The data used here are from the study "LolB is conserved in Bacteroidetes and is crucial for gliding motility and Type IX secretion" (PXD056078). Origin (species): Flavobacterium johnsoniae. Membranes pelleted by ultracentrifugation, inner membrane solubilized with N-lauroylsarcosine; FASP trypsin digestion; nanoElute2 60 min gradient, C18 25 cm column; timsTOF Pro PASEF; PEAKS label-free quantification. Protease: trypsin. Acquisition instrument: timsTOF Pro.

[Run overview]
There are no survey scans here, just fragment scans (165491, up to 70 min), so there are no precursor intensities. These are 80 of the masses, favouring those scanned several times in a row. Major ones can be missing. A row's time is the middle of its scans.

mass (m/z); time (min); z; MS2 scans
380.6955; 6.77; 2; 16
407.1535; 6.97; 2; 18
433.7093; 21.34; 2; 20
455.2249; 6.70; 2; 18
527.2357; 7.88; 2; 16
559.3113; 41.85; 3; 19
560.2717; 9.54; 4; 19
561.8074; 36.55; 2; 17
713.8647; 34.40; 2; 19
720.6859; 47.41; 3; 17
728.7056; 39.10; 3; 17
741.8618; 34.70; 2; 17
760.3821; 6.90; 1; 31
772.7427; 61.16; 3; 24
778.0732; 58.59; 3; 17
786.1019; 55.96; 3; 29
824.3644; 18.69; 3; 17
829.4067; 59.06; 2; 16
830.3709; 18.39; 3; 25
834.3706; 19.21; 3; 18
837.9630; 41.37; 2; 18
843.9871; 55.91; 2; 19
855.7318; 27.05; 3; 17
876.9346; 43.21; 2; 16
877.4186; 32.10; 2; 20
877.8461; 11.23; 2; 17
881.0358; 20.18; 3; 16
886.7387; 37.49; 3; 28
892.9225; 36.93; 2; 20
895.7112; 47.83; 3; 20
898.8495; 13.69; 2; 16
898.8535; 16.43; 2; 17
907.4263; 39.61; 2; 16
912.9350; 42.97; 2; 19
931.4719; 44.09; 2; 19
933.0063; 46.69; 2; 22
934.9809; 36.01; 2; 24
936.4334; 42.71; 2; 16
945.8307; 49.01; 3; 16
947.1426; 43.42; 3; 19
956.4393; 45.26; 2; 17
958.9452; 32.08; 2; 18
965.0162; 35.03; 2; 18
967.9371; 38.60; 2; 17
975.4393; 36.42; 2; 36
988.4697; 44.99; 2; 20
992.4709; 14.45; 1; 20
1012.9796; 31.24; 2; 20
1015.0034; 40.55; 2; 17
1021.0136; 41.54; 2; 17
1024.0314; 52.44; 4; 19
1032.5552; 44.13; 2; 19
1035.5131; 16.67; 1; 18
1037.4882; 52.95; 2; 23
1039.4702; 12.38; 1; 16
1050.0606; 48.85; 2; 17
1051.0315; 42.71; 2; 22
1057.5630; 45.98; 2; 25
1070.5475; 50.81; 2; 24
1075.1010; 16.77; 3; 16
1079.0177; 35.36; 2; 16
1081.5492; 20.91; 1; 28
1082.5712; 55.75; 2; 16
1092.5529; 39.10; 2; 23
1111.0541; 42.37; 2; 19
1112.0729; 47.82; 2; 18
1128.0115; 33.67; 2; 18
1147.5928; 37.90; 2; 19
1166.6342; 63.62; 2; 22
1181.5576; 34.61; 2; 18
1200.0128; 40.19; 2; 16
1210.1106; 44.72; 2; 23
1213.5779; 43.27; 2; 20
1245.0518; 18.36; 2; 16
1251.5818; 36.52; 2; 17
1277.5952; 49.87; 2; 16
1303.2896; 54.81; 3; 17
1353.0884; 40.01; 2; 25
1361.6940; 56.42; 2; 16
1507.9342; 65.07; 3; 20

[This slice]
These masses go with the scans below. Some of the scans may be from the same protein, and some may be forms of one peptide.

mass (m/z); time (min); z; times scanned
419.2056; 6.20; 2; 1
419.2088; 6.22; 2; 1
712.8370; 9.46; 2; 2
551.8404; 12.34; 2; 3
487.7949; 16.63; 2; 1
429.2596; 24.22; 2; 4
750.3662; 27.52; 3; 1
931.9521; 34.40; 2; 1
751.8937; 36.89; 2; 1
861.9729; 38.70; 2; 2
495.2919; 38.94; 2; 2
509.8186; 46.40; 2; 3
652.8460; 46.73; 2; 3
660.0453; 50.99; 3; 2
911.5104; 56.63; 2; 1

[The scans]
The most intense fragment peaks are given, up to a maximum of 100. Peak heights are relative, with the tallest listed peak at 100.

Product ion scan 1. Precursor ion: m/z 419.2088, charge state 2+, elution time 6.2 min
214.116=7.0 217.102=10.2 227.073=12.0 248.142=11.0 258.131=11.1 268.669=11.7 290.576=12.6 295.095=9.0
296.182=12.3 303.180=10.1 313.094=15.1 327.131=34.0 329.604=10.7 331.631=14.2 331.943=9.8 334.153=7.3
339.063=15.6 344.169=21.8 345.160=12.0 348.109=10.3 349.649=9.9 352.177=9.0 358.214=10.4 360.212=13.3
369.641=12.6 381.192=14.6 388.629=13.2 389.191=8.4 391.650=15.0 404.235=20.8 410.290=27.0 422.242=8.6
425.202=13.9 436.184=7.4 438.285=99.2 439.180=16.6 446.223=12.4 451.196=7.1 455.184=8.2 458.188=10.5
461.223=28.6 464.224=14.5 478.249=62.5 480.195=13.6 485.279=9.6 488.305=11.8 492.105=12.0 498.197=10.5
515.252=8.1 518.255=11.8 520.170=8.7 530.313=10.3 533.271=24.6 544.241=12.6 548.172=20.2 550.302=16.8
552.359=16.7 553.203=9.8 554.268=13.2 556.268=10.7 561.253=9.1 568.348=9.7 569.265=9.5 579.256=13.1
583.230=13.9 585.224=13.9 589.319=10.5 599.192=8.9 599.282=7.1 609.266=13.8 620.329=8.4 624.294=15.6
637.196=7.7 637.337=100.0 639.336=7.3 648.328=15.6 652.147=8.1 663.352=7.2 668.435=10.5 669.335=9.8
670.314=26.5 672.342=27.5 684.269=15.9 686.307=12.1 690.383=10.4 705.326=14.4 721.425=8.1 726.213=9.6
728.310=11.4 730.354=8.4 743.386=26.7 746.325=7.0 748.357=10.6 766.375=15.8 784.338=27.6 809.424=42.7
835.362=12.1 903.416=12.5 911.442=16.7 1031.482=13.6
Identified fragments:
y(3)+ 422.242
y(4)+ 550.302
y(5)+ 637.337
y(6)+ 766.375
b(5)+ 544.241
y(3)-H2O+ 404.235
y(4)-NH3+ 533.271
y(6)-H2O+ 748.357
Peptide candidates: {"AESQQFK": "90%"}
From: Candidate alpha amylase Glycoside hydrolase family 13 (Fjoh_1948, A5FII4)

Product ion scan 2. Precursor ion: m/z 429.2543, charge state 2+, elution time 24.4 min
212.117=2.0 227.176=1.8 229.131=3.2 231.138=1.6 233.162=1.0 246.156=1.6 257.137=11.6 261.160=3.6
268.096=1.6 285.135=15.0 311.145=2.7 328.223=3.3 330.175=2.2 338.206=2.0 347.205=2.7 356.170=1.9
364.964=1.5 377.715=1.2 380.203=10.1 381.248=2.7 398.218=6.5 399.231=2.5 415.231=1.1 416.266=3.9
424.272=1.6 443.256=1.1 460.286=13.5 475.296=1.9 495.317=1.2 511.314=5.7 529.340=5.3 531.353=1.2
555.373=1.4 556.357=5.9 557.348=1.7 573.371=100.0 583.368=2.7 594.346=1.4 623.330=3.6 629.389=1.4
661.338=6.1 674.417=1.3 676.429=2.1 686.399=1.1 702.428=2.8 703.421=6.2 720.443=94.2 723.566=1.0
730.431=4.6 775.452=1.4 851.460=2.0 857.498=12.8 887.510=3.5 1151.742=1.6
Identified fragments:
y(2)+ 246.156
y(3)+ 347.205
y(4)+ 460.286
y(5)+ 573.371
y(6)+ 720.443
b(2)+ 285.135
b(3)+ 398.218
y(2)-NH3+ 229.131
y(3)-NH3+ 330.175
y(4)-NH3+ 443.256
y(6)-H2O+ 702.428
y(6)-NH3+ 703.421
b(3)-H2O+ 380.203
b(5)-H2O+ 594.346
a(2)+ 257.137
parent+ 857.498
internal-LL 227.176
internal-FL 261.160
internal-LLT 328.223
Peptide candidates: {"HFLLTAR": "99%"}
From: Translocation and assembly module TamB C-terminal domain-containing protein (Fjoh_4592, A5FB26)

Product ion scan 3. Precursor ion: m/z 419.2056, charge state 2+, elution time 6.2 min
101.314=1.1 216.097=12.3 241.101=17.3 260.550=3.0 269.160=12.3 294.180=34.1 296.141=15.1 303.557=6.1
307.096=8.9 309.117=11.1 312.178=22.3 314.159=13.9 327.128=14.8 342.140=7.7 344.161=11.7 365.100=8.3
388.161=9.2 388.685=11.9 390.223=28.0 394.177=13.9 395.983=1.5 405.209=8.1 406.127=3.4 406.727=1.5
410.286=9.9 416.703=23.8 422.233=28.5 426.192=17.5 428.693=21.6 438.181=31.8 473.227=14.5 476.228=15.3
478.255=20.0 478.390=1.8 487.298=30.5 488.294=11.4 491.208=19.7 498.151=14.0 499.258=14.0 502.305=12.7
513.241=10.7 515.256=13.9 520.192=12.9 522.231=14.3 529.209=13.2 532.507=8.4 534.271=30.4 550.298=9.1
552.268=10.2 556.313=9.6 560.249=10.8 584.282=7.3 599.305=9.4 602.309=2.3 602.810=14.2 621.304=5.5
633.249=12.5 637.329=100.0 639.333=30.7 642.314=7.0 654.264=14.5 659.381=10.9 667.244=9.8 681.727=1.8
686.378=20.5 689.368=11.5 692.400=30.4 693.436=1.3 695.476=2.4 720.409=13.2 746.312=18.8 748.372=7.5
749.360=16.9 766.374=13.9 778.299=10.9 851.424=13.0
Same precursor as scan 1 and at about the same time. Recurring here: scan 1's y(3)+, y(4)+, y(5)+ and y(6)+.
Identified fragments:
y(2)+ 294.180
y(3)+ 422.233
y(4)+ 550.298
y(5)+ 637.329
y(6)+ 766.374
y(3)-NH3+ 405.209
Peptide candidates: {"AESQQFK": "98%"}
From: Candidate alpha amylase Glycoside hydrolase family 13 (Fjoh_1948, A5FII4)

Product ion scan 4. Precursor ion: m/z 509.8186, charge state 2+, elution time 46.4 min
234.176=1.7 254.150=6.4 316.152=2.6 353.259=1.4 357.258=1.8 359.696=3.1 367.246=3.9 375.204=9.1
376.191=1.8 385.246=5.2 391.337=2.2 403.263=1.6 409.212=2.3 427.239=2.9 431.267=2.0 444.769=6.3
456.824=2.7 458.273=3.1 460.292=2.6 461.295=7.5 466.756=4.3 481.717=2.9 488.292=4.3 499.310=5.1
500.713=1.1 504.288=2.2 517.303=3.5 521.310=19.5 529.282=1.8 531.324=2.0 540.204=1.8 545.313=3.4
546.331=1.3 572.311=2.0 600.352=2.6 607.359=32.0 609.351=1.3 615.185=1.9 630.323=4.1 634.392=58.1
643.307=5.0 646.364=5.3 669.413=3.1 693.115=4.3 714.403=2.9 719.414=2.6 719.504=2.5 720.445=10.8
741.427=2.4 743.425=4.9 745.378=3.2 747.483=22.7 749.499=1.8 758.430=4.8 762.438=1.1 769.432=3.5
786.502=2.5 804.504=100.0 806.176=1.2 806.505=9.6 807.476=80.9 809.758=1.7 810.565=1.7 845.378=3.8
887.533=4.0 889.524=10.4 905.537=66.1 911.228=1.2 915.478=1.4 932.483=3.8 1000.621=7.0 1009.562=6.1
Identified fragments:
y(4)+ 521.310
y(5)+ 634.392
y(6)+ 747.483
y(7)+ 804.504
y(8)+ 905.537
b(4)+ 385.246
y(4)-NH3+ 504.288
y(8)-H2O+ 887.533
y(8)-NH3++ 444.769
b(3)-H2O+ 254.150
b(7)-H2O+ 741.427
internal-IFN 375.204
internal-GLIF 431.267
internal-LIFN 488.292
Peptide candidates: {"LTGLIFNLK": "99%"}
From: Translocation and assembly module TamB C-terminal domain-containing protein (Fjoh_4592, A5FB26)
Probable co-eluting peptide: IVSLFSVVR (2+), giving y(4)+ 460.292, y(5)+ 607.359, y(6)+ 720.445, y(7)+ 807.476

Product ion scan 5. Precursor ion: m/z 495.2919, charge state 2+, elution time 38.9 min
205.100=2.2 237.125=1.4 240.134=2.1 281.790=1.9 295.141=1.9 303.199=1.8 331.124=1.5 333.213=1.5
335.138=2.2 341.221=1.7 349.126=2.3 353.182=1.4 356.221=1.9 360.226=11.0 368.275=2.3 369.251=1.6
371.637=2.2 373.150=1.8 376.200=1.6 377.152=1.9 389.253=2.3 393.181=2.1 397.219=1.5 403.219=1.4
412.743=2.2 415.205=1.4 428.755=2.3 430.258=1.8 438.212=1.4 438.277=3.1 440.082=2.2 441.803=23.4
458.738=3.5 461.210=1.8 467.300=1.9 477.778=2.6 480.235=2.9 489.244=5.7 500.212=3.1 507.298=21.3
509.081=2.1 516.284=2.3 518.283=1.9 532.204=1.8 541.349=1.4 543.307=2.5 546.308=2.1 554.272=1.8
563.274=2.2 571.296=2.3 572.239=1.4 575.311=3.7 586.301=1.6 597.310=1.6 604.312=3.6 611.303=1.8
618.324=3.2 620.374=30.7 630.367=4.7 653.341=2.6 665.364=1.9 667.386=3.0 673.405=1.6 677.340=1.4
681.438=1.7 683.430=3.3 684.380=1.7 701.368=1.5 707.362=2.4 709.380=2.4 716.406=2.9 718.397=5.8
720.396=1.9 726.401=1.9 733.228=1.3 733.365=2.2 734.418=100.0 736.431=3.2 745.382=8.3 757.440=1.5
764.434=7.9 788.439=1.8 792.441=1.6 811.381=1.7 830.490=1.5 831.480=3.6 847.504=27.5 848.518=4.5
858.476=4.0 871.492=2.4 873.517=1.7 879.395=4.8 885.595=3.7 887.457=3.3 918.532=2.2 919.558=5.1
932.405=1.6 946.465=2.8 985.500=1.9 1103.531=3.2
Identified fragments:
y(3)+ 303.199
y(4)+ 360.226
y(5)+ 507.298
y(6)+ 620.374
y(7)+ 734.418
y(8)+ 847.504
y(9)+ 918.532
b(6)+ 630.367
y(8)-NH3+ 830.490
b(4)-NH3+ 353.182
b(8)-H2O+ 726.401
internal-INI 341.221
Peptide candidates: {"AAINIFGGVK": "99%"}
From: Translocation and assembly module TamB C-terminal domain-containing protein (Fjoh_4592, A5FB26)

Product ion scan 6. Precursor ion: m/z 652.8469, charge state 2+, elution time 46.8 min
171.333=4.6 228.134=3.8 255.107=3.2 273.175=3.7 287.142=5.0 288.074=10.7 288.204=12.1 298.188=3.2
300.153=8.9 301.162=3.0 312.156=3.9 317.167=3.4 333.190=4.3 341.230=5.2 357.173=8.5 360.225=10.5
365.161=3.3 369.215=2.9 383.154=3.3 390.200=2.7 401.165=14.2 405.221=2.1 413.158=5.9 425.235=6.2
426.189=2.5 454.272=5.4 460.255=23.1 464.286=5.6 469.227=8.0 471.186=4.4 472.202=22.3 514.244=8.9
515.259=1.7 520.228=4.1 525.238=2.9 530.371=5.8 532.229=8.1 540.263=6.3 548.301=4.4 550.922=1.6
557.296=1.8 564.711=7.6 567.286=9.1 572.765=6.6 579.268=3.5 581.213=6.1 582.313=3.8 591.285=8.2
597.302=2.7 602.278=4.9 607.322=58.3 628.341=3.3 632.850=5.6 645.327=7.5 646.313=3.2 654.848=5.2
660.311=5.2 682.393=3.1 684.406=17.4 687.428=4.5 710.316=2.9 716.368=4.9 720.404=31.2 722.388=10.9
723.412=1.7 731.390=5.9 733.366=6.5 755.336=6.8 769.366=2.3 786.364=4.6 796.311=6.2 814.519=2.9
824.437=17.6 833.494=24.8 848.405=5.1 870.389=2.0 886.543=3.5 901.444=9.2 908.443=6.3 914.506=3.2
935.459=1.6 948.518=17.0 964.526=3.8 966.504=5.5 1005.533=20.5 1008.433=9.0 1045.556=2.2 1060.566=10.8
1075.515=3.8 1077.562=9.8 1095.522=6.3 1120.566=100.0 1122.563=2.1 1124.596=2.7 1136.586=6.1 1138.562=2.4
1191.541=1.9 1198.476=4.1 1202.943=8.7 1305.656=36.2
Identified fragments:
y(2)+ 288.204
y(4)+ 460.255
y(5)+ 607.322
y(6)+ 720.404
y(7)+ 833.494
y(8)+ 948.518
y(9)+ 1005.533
y(10)+ 1120.566
b(3)+ 300.153
b(4)+ 357.173
b(5)+ 472.202
b(6)-H2O+ 567.286
internal-IDGD 401.165
Peptide candidates: {"AIDGDLIFGDIR": "99%"}
From: Translocation and assembly module TamB C-terminal domain-containing protein (Fjoh_4592, A5FB26)

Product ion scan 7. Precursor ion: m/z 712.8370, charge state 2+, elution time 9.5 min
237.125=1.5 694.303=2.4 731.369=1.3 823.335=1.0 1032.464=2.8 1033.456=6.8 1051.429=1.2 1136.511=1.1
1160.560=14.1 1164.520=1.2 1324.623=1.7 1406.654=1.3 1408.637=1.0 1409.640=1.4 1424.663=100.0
Identified fragments:
y(6)+ 731.369
y(9)+ 1032.464
y(10)+ 1160.560
b(6)+ 694.303
b(7)+ 823.335
b(9)+ 1051.429
b(10)+ 1164.520
a(2)+ 237.125
parent+ 1424.663
Peptide candidates: {"TYKGEDENNINK": "99%"}
From: Translocation and assembly module TamB C-terminal domain-containing protein (Fjoh_4592, A5FB26)

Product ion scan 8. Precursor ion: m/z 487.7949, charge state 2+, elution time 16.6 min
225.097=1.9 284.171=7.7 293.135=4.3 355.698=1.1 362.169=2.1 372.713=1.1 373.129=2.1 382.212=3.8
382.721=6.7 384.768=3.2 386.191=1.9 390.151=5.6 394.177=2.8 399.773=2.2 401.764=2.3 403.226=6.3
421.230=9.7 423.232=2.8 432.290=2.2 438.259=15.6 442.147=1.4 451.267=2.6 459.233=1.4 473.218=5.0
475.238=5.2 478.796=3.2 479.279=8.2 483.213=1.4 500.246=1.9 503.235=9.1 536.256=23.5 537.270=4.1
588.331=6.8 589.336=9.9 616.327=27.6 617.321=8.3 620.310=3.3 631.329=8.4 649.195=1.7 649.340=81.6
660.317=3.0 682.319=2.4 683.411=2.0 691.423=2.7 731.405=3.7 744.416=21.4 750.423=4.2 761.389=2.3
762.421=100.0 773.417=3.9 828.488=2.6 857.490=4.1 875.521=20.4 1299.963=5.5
Identified fragments:
y(2)+ 284.171
y(3)+ 421.230
y(4)+ 536.256
y(5)+ 649.340
y(6)+ 762.421
y(7)+ 875.521
y(7)++ 438.259
b(6)+ 691.423
y(5)-H2O+ 631.329
y(6)-H2O+ 744.416
y(6)-H2O++ 372.713
y(7)-H2O+ 857.490
parent-NH3++ 479.279
internal-DHH 390.151
internal-LDHH 503.235
Peptide candidates: {"VLILDHHK": "99%"}
From: Translocation and assembly module TamB C-terminal domain-containing protein (Fjoh_4592, A5FB26)

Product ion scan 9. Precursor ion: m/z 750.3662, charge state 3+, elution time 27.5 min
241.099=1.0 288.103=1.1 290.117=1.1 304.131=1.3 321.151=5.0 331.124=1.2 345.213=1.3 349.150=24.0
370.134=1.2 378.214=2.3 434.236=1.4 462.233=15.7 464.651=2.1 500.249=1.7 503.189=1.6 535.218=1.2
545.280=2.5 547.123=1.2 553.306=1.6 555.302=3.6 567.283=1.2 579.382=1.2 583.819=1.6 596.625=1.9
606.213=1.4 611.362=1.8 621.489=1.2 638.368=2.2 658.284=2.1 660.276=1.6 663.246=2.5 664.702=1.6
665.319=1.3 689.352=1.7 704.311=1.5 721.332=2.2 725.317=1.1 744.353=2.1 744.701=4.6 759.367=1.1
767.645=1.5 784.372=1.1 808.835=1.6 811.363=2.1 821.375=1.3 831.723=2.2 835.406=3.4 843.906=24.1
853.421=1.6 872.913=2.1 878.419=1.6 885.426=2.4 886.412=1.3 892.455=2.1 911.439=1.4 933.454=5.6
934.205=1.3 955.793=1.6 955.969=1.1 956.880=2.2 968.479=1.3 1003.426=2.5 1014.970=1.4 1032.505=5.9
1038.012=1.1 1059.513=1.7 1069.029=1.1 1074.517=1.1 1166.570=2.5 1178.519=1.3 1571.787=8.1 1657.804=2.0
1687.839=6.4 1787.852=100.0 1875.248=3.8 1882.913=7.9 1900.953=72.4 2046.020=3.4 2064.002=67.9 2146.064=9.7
Identified fragments:
y(3)+ 345.213
y(8)+ 968.479
y(14)+ 1571.787
y(15)++ 843.906
y(16)+ 1787.852
y(17)+ 1900.953
y(18)+ 2064.002
y(18)++ 1032.505
b(3)+ 349.150
b(4)+ 462.233
y(16)-H2O++ 885.426
y(17)-H2O+ 1882.913
y(19)-NH3++ 1059.513
a(4)+ 434.236
Peptide candidates: {"NAYITN[Deamidated]GNFSVVDENKHTPK": "85%", "something else": "15%"}
From: Translocation and assembly module TamB C-terminal domain-containing protein (Fjoh_4592, A5FB26)

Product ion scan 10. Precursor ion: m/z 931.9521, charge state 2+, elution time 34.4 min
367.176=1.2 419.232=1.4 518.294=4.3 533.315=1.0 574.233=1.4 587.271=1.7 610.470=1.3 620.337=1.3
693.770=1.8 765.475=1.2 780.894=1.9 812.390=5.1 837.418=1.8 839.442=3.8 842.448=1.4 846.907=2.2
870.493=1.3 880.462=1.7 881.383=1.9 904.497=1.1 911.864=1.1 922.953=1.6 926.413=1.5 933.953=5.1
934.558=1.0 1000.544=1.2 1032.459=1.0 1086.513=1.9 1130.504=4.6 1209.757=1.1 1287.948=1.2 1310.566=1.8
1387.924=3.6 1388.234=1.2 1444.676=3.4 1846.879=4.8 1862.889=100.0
Identified fragments:
y(4)+ 533.315
y(9)+ 1130.504
y(12)+ 1444.676
y(14)++ 846.907
b(4)+ 419.232
b(5)+ 518.294
b(10)+ 1086.513
parent-H2O++ 922.953
parent+ 1862.889
Peptide candidates: {"AVTFVTNHDTDEIWSK": "90%"}
From: Candidate alpha amylase Glycoside hydrolase family 13 (Fjoh_1948, A5FII4)

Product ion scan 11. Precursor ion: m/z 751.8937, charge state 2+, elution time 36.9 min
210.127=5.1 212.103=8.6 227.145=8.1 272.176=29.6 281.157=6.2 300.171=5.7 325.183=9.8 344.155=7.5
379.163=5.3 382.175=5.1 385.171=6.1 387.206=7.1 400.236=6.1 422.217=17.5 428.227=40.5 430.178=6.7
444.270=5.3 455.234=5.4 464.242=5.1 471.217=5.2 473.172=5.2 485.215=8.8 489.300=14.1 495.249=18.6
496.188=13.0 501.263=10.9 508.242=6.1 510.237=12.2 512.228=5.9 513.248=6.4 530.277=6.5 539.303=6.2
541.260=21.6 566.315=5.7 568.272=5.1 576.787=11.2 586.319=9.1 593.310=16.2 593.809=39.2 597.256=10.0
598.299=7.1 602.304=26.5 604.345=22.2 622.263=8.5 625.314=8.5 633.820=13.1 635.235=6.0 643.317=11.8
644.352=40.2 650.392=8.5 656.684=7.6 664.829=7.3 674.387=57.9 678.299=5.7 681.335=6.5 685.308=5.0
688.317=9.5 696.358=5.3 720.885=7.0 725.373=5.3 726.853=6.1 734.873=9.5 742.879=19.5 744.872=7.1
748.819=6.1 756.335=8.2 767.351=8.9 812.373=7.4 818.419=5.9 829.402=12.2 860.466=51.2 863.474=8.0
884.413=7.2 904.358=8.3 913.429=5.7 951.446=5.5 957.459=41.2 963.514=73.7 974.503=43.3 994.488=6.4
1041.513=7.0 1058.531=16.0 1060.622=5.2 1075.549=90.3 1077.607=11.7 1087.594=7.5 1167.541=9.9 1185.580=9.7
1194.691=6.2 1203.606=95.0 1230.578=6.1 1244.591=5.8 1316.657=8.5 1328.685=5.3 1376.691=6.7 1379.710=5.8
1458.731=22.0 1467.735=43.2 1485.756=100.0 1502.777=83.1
Identified fragments:
y(4)+ 489.300
y(6)+ 674.387
y(7)+ 860.466
y(8)+ 974.503
y(9)+ 1075.549
y(10)+ 1203.606
y(10)++ 602.304
b(2)+ 300.171
b(3)+ 428.227
b(5)+ 643.317
b(6)+ 829.402
y(5)-NH3+ 586.319
y(7)-NH3++ 422.217
y(9)-NH3+ 1058.531
y(10)-H2O+ 1185.580
y(10)-H2O++ 593.310
b(5)-H2O+ 625.314
b(6)-NH3+ 812.373
a(2)+ 272.176
a(3)+ 400.236
parent-H2O++ 742.879
parent+ 1502.777
internal-QTN 344.155
Peptide candidates: {"WIQTNWANTQIK": "99%"}
From: Candidate alpha amylase Glycoside hydrolase family 13 (Fjoh_1948, A5FII4)

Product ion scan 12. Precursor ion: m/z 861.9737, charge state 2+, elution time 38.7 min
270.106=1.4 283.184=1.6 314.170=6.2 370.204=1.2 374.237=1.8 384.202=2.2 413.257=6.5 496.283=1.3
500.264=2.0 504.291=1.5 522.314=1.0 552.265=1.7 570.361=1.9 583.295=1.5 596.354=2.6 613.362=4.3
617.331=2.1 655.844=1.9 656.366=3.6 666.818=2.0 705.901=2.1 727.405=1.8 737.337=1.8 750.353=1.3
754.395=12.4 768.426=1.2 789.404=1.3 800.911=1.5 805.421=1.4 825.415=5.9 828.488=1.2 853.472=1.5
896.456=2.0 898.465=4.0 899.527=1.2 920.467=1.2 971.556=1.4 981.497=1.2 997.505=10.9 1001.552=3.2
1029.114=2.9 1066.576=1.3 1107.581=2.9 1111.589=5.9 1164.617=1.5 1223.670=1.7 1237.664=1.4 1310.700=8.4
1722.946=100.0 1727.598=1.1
Identified fragments:
y(3)+ 374.237
y(5)+ 617.331
y(6)+ 754.395
y(7)+ 825.415
y(8)+ 896.456
y(9)+ 997.505
y(11)+ 1223.670
y(12)+ 1310.700
y(12)++ 655.844
b(3)+ 314.170
b(5)+ 500.264
b(6)+ 613.362
parent-NH3++ 853.472
Peptide candidates: {"AELVSLITAAHNENIK": "99%"}
From: Candidate alpha amylase Glycoside hydrolase family 13 (Fjoh_1948, A5FII4)

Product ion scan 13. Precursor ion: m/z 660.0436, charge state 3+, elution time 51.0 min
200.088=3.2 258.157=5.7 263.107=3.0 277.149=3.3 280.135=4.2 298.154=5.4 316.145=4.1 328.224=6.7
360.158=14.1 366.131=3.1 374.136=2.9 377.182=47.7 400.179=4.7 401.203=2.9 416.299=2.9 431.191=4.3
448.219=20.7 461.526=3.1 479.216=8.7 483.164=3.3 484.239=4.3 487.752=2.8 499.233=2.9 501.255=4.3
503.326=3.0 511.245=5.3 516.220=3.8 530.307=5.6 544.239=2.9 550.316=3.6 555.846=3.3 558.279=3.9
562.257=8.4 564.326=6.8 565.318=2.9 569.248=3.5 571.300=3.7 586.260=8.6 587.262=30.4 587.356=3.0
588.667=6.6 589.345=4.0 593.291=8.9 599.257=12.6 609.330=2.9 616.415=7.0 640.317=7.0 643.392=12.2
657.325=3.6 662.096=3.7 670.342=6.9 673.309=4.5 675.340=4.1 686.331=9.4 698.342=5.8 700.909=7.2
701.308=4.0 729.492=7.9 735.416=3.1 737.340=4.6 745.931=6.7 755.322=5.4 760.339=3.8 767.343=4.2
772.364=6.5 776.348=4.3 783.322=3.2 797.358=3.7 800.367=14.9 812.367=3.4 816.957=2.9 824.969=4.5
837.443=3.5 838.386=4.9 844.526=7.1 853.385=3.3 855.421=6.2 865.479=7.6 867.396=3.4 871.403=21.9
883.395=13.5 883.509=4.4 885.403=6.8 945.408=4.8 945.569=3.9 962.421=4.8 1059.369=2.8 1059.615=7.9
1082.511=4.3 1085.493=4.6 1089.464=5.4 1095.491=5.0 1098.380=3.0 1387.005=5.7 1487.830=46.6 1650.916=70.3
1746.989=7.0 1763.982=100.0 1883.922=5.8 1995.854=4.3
Identified fragments:
y(3)+ 416.299
y(4)+ 503.326
y(5)+ 616.415
y(6)+ 729.492
y(7)+ 844.526
y(8)+ 945.569
y(9)+ 1059.615
y(9)++ 530.307
y(11)++ 643.392
y(12)++ 700.909
y(13)+ 1487.830
y(14)+ 1650.916
y(15)+ 1763.982
y(15)+++ 588.667
b(3)+ 328.224
y(13)-H2O++ 735.416
y(14)-H2O++ 816.957
y(15)-NH3+ 1746.989
b(6)-H2O+ 675.340
internal-YSD 366.131
internal-IYSD 479.216
Peptide candidates: {"TLIYSDLINTDILSIKR": "99%"}
From: Translocation and assembly module TamB C-terminal domain-containing protein (Fjoh_4592, A5FB26)

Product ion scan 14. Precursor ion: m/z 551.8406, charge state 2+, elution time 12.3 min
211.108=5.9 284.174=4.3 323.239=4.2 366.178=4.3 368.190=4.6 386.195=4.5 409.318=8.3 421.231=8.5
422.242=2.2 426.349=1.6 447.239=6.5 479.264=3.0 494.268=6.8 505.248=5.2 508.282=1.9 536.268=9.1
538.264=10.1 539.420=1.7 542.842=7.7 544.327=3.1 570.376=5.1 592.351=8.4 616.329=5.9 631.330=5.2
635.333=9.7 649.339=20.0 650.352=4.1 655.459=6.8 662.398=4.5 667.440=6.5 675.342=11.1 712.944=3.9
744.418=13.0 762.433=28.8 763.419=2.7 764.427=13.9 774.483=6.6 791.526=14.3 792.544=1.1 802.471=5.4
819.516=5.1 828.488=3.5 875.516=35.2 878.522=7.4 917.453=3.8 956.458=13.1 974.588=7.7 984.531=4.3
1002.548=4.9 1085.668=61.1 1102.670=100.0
Against scan 8, the neutral mass is about 128.09 Da heavier. Shared peaks include scan 8's y(2)+, y(3)+, y(4)+, y(6)+ and y(7)+. Shifted by that mass: scan 8's b(6)+ to 819.516 (b(7)+ here).
Identified fragments:
y(2)+ 284.174
y(3)+ 421.231
y(4)+ 536.268
y(6)+ 762.433
y(7)+ 875.516
y(8)+ 974.588
b(7)+ 819.516
y(5)-H2O+ 631.330
y(6)-H2O+ 744.418
a(7)+ 791.526
parent-H2O++ 542.842
internal-LDH 366.178
internal-ILDH 479.264
Peptide candidates: {"KVLILDHHK": "99%"}
From: Translocation and assembly module TamB C-terminal domain-containing protein (Fjoh_4592, A5FB26)

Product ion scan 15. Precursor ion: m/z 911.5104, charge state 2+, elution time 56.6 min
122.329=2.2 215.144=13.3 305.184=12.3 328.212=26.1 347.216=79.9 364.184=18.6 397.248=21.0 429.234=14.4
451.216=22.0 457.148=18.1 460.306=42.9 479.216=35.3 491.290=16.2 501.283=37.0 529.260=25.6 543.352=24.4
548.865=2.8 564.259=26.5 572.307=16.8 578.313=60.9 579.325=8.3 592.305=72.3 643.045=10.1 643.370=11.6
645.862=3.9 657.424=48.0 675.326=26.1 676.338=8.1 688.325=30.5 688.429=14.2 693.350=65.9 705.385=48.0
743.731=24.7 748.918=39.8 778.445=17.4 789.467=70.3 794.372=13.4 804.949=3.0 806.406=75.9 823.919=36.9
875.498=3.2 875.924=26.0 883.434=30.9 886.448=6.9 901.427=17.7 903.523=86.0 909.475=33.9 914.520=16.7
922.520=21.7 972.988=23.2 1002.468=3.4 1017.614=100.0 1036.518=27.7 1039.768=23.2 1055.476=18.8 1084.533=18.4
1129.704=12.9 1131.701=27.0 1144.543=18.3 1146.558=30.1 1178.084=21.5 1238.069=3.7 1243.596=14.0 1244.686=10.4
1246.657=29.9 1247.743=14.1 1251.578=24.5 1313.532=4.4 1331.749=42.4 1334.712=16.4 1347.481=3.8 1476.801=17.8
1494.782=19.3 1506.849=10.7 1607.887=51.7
Against scan 13, the neutral mass is about 156.10 Da lighter. Shifted by that mass: scan 13's y(5)+ to 460.306 (y(4)+ here), y(7)+ to 688.429 (y(6)+ here), y(8)+ to 789.467 (y(7)+ here), y(9)+ to 903.523 (y(8)+ here), y(13)+ to 1331.749 (y(12)+ here).
Identified fragments:
y(4)+ 460.306
y(6)+ 688.429
y(7)+ 789.467
y(8)+ 903.523
y(10)+ 1129.704
y(11)+ 1244.686
y(12)+ 1331.749
y(13)+ 1494.782
y(14)+ 1607.887
b(4)+ 491.290
b(5)+ 578.313
b(6)+ 693.350
y(13)-H2O+ 1476.801
b(6)-H2O+ 675.326
internal-SDLI 429.234
internal-IYSD 479.216
Peptide candidates: {"TLIYSDLINTDILSIK": "99%"}
From: Translocation and assembly module TamB C-terminal domain-containing protein (Fjoh_4592, A5FB26)

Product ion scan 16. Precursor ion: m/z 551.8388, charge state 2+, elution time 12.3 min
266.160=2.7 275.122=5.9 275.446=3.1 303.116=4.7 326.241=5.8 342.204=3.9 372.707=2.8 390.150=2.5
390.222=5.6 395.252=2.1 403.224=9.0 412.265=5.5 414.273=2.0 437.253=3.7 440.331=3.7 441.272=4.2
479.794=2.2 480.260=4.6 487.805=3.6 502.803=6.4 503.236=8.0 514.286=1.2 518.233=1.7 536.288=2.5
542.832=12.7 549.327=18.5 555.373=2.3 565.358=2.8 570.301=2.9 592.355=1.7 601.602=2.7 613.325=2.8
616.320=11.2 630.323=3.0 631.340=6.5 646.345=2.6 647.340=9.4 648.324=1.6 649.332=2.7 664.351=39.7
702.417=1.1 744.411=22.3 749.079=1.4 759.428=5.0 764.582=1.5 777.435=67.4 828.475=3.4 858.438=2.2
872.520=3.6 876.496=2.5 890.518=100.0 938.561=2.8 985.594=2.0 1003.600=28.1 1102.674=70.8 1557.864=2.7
Compared with scan 8, the neutral mass is about 128.09 Da heavier. Moved by the same mass: scan 8's y(2)+ to 412.265 (y(3)+ here), y(3)+ to 549.327 (y(4)+ here), y(4)+ to 664.351 (y(5)+ here), y(5)+ to 777.435 (y(6)+ here), y(6)+ to 890.518 (y(7)+ here).
Identified fragments:
y(3)+ 412.265
y(4)+ 549.327
y(5)+ 664.351
y(6)+ 777.435
y(7)+ 890.518
y(8)+ 1003.600
b(3)+ 326.241
b(7)+ 828.475
y(5)-H2O+ 646.345
y(6)-H2O+ 759.428
y(7)-NH3++ 437.253
y(8)-H2O+ 985.594
b(8)-H2O+ 938.561
parent-H2O++ 542.832
parent+ 1102.674
internal-HK 266.160
internal-HH 275.122
internal-ILD 342.204
internal-DHH 390.150
internal-LDHH 503.236
Peptide candidates: {"VLILDHHKK": "99%"}
From: Translocation and assembly module TamB C-terminal domain-containing protein (Fjoh_4592, A5FB26)

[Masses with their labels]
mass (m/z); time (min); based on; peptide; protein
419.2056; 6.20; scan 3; AESQQFK; Candidate alpha amylase Glycoside hydrolase family 13 (A5FII4)
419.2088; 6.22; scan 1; AESQQFK; Candidate alpha amylase Glycoside hydrolase family 13 (A5FII4)
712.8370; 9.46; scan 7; TYKGEDENNINK; Translocation and assembly module TamB C-terminal domain-containing protein (A5FB26)
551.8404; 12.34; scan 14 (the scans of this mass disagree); KVLILDHHK; Translocation and assembly module TamB C-terminal domain-containing protein (A5FB26)
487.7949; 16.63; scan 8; VLILDHHK; Translocation and assembly module TamB C-terminal domain-containing protein (A5FB26)
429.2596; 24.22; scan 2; HFLLTAR; Translocation and assembly module TamB C-terminal domain-containing protein (A5FB26)
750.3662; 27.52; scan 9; NAYITN[Deamidated]GNFSVVDENKHTPK; Translocation and assembly module TamB C-terminal domain-containing protein (A5FB26)
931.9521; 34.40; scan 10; AVTFVTNHDTDEIWSK; Candidate alpha amylase Glycoside hydrolase family 13 (A5FII4)
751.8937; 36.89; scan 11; WIQTNWANTQIK; Candidate alpha amylase Glycoside hydrolase family 13 (A5FII4)
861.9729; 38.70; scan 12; AELVSLITAAHNENIK; Candidate alpha amylase Glycoside hydrolase family 13 (A5FII4)
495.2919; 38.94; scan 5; AAINIFGGVK; Translocation and assembly module TamB C-terminal domain-containing protein (A5FB26)
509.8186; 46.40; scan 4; LTGLIFNLK; Translocation and assembly module TamB C-terminal domain-containing protein (A5FB26)
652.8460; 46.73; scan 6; AIDGDLIFGDIR; Translocation and assembly module TamB C-terminal domain-containing protein (A5FB26)
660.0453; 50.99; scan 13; TLIYSDLINTDILSIKR; Translocation and assembly module TamB C-terminal domain-containing protein (A5FB26)
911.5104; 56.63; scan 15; TLIYSDLINTDILSIK; Translocation and assembly module TamB C-terminal domain-containing protein (A5FB26)

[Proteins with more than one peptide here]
- Scans 1, 3, 10, 11 and 12: 4 peptides of Candidate alpha amylase Glycoside hydrolase family 13 (Fjoh_1948, A5FII4). These scans cover residues 33-39, 147-162, 337-352 and 434-445 of its 479 residues.
- Scans 2, 4, 5, 6, 7, 8, 9, 13, 14, 15 and 16: 11 peptides of Translocation and assembly module TamB C-terminal domain-containing protein (Fjoh_4592, A5FB26). These scans cover residues 38-47, 50-109 and 127-153 of its 1494 residues.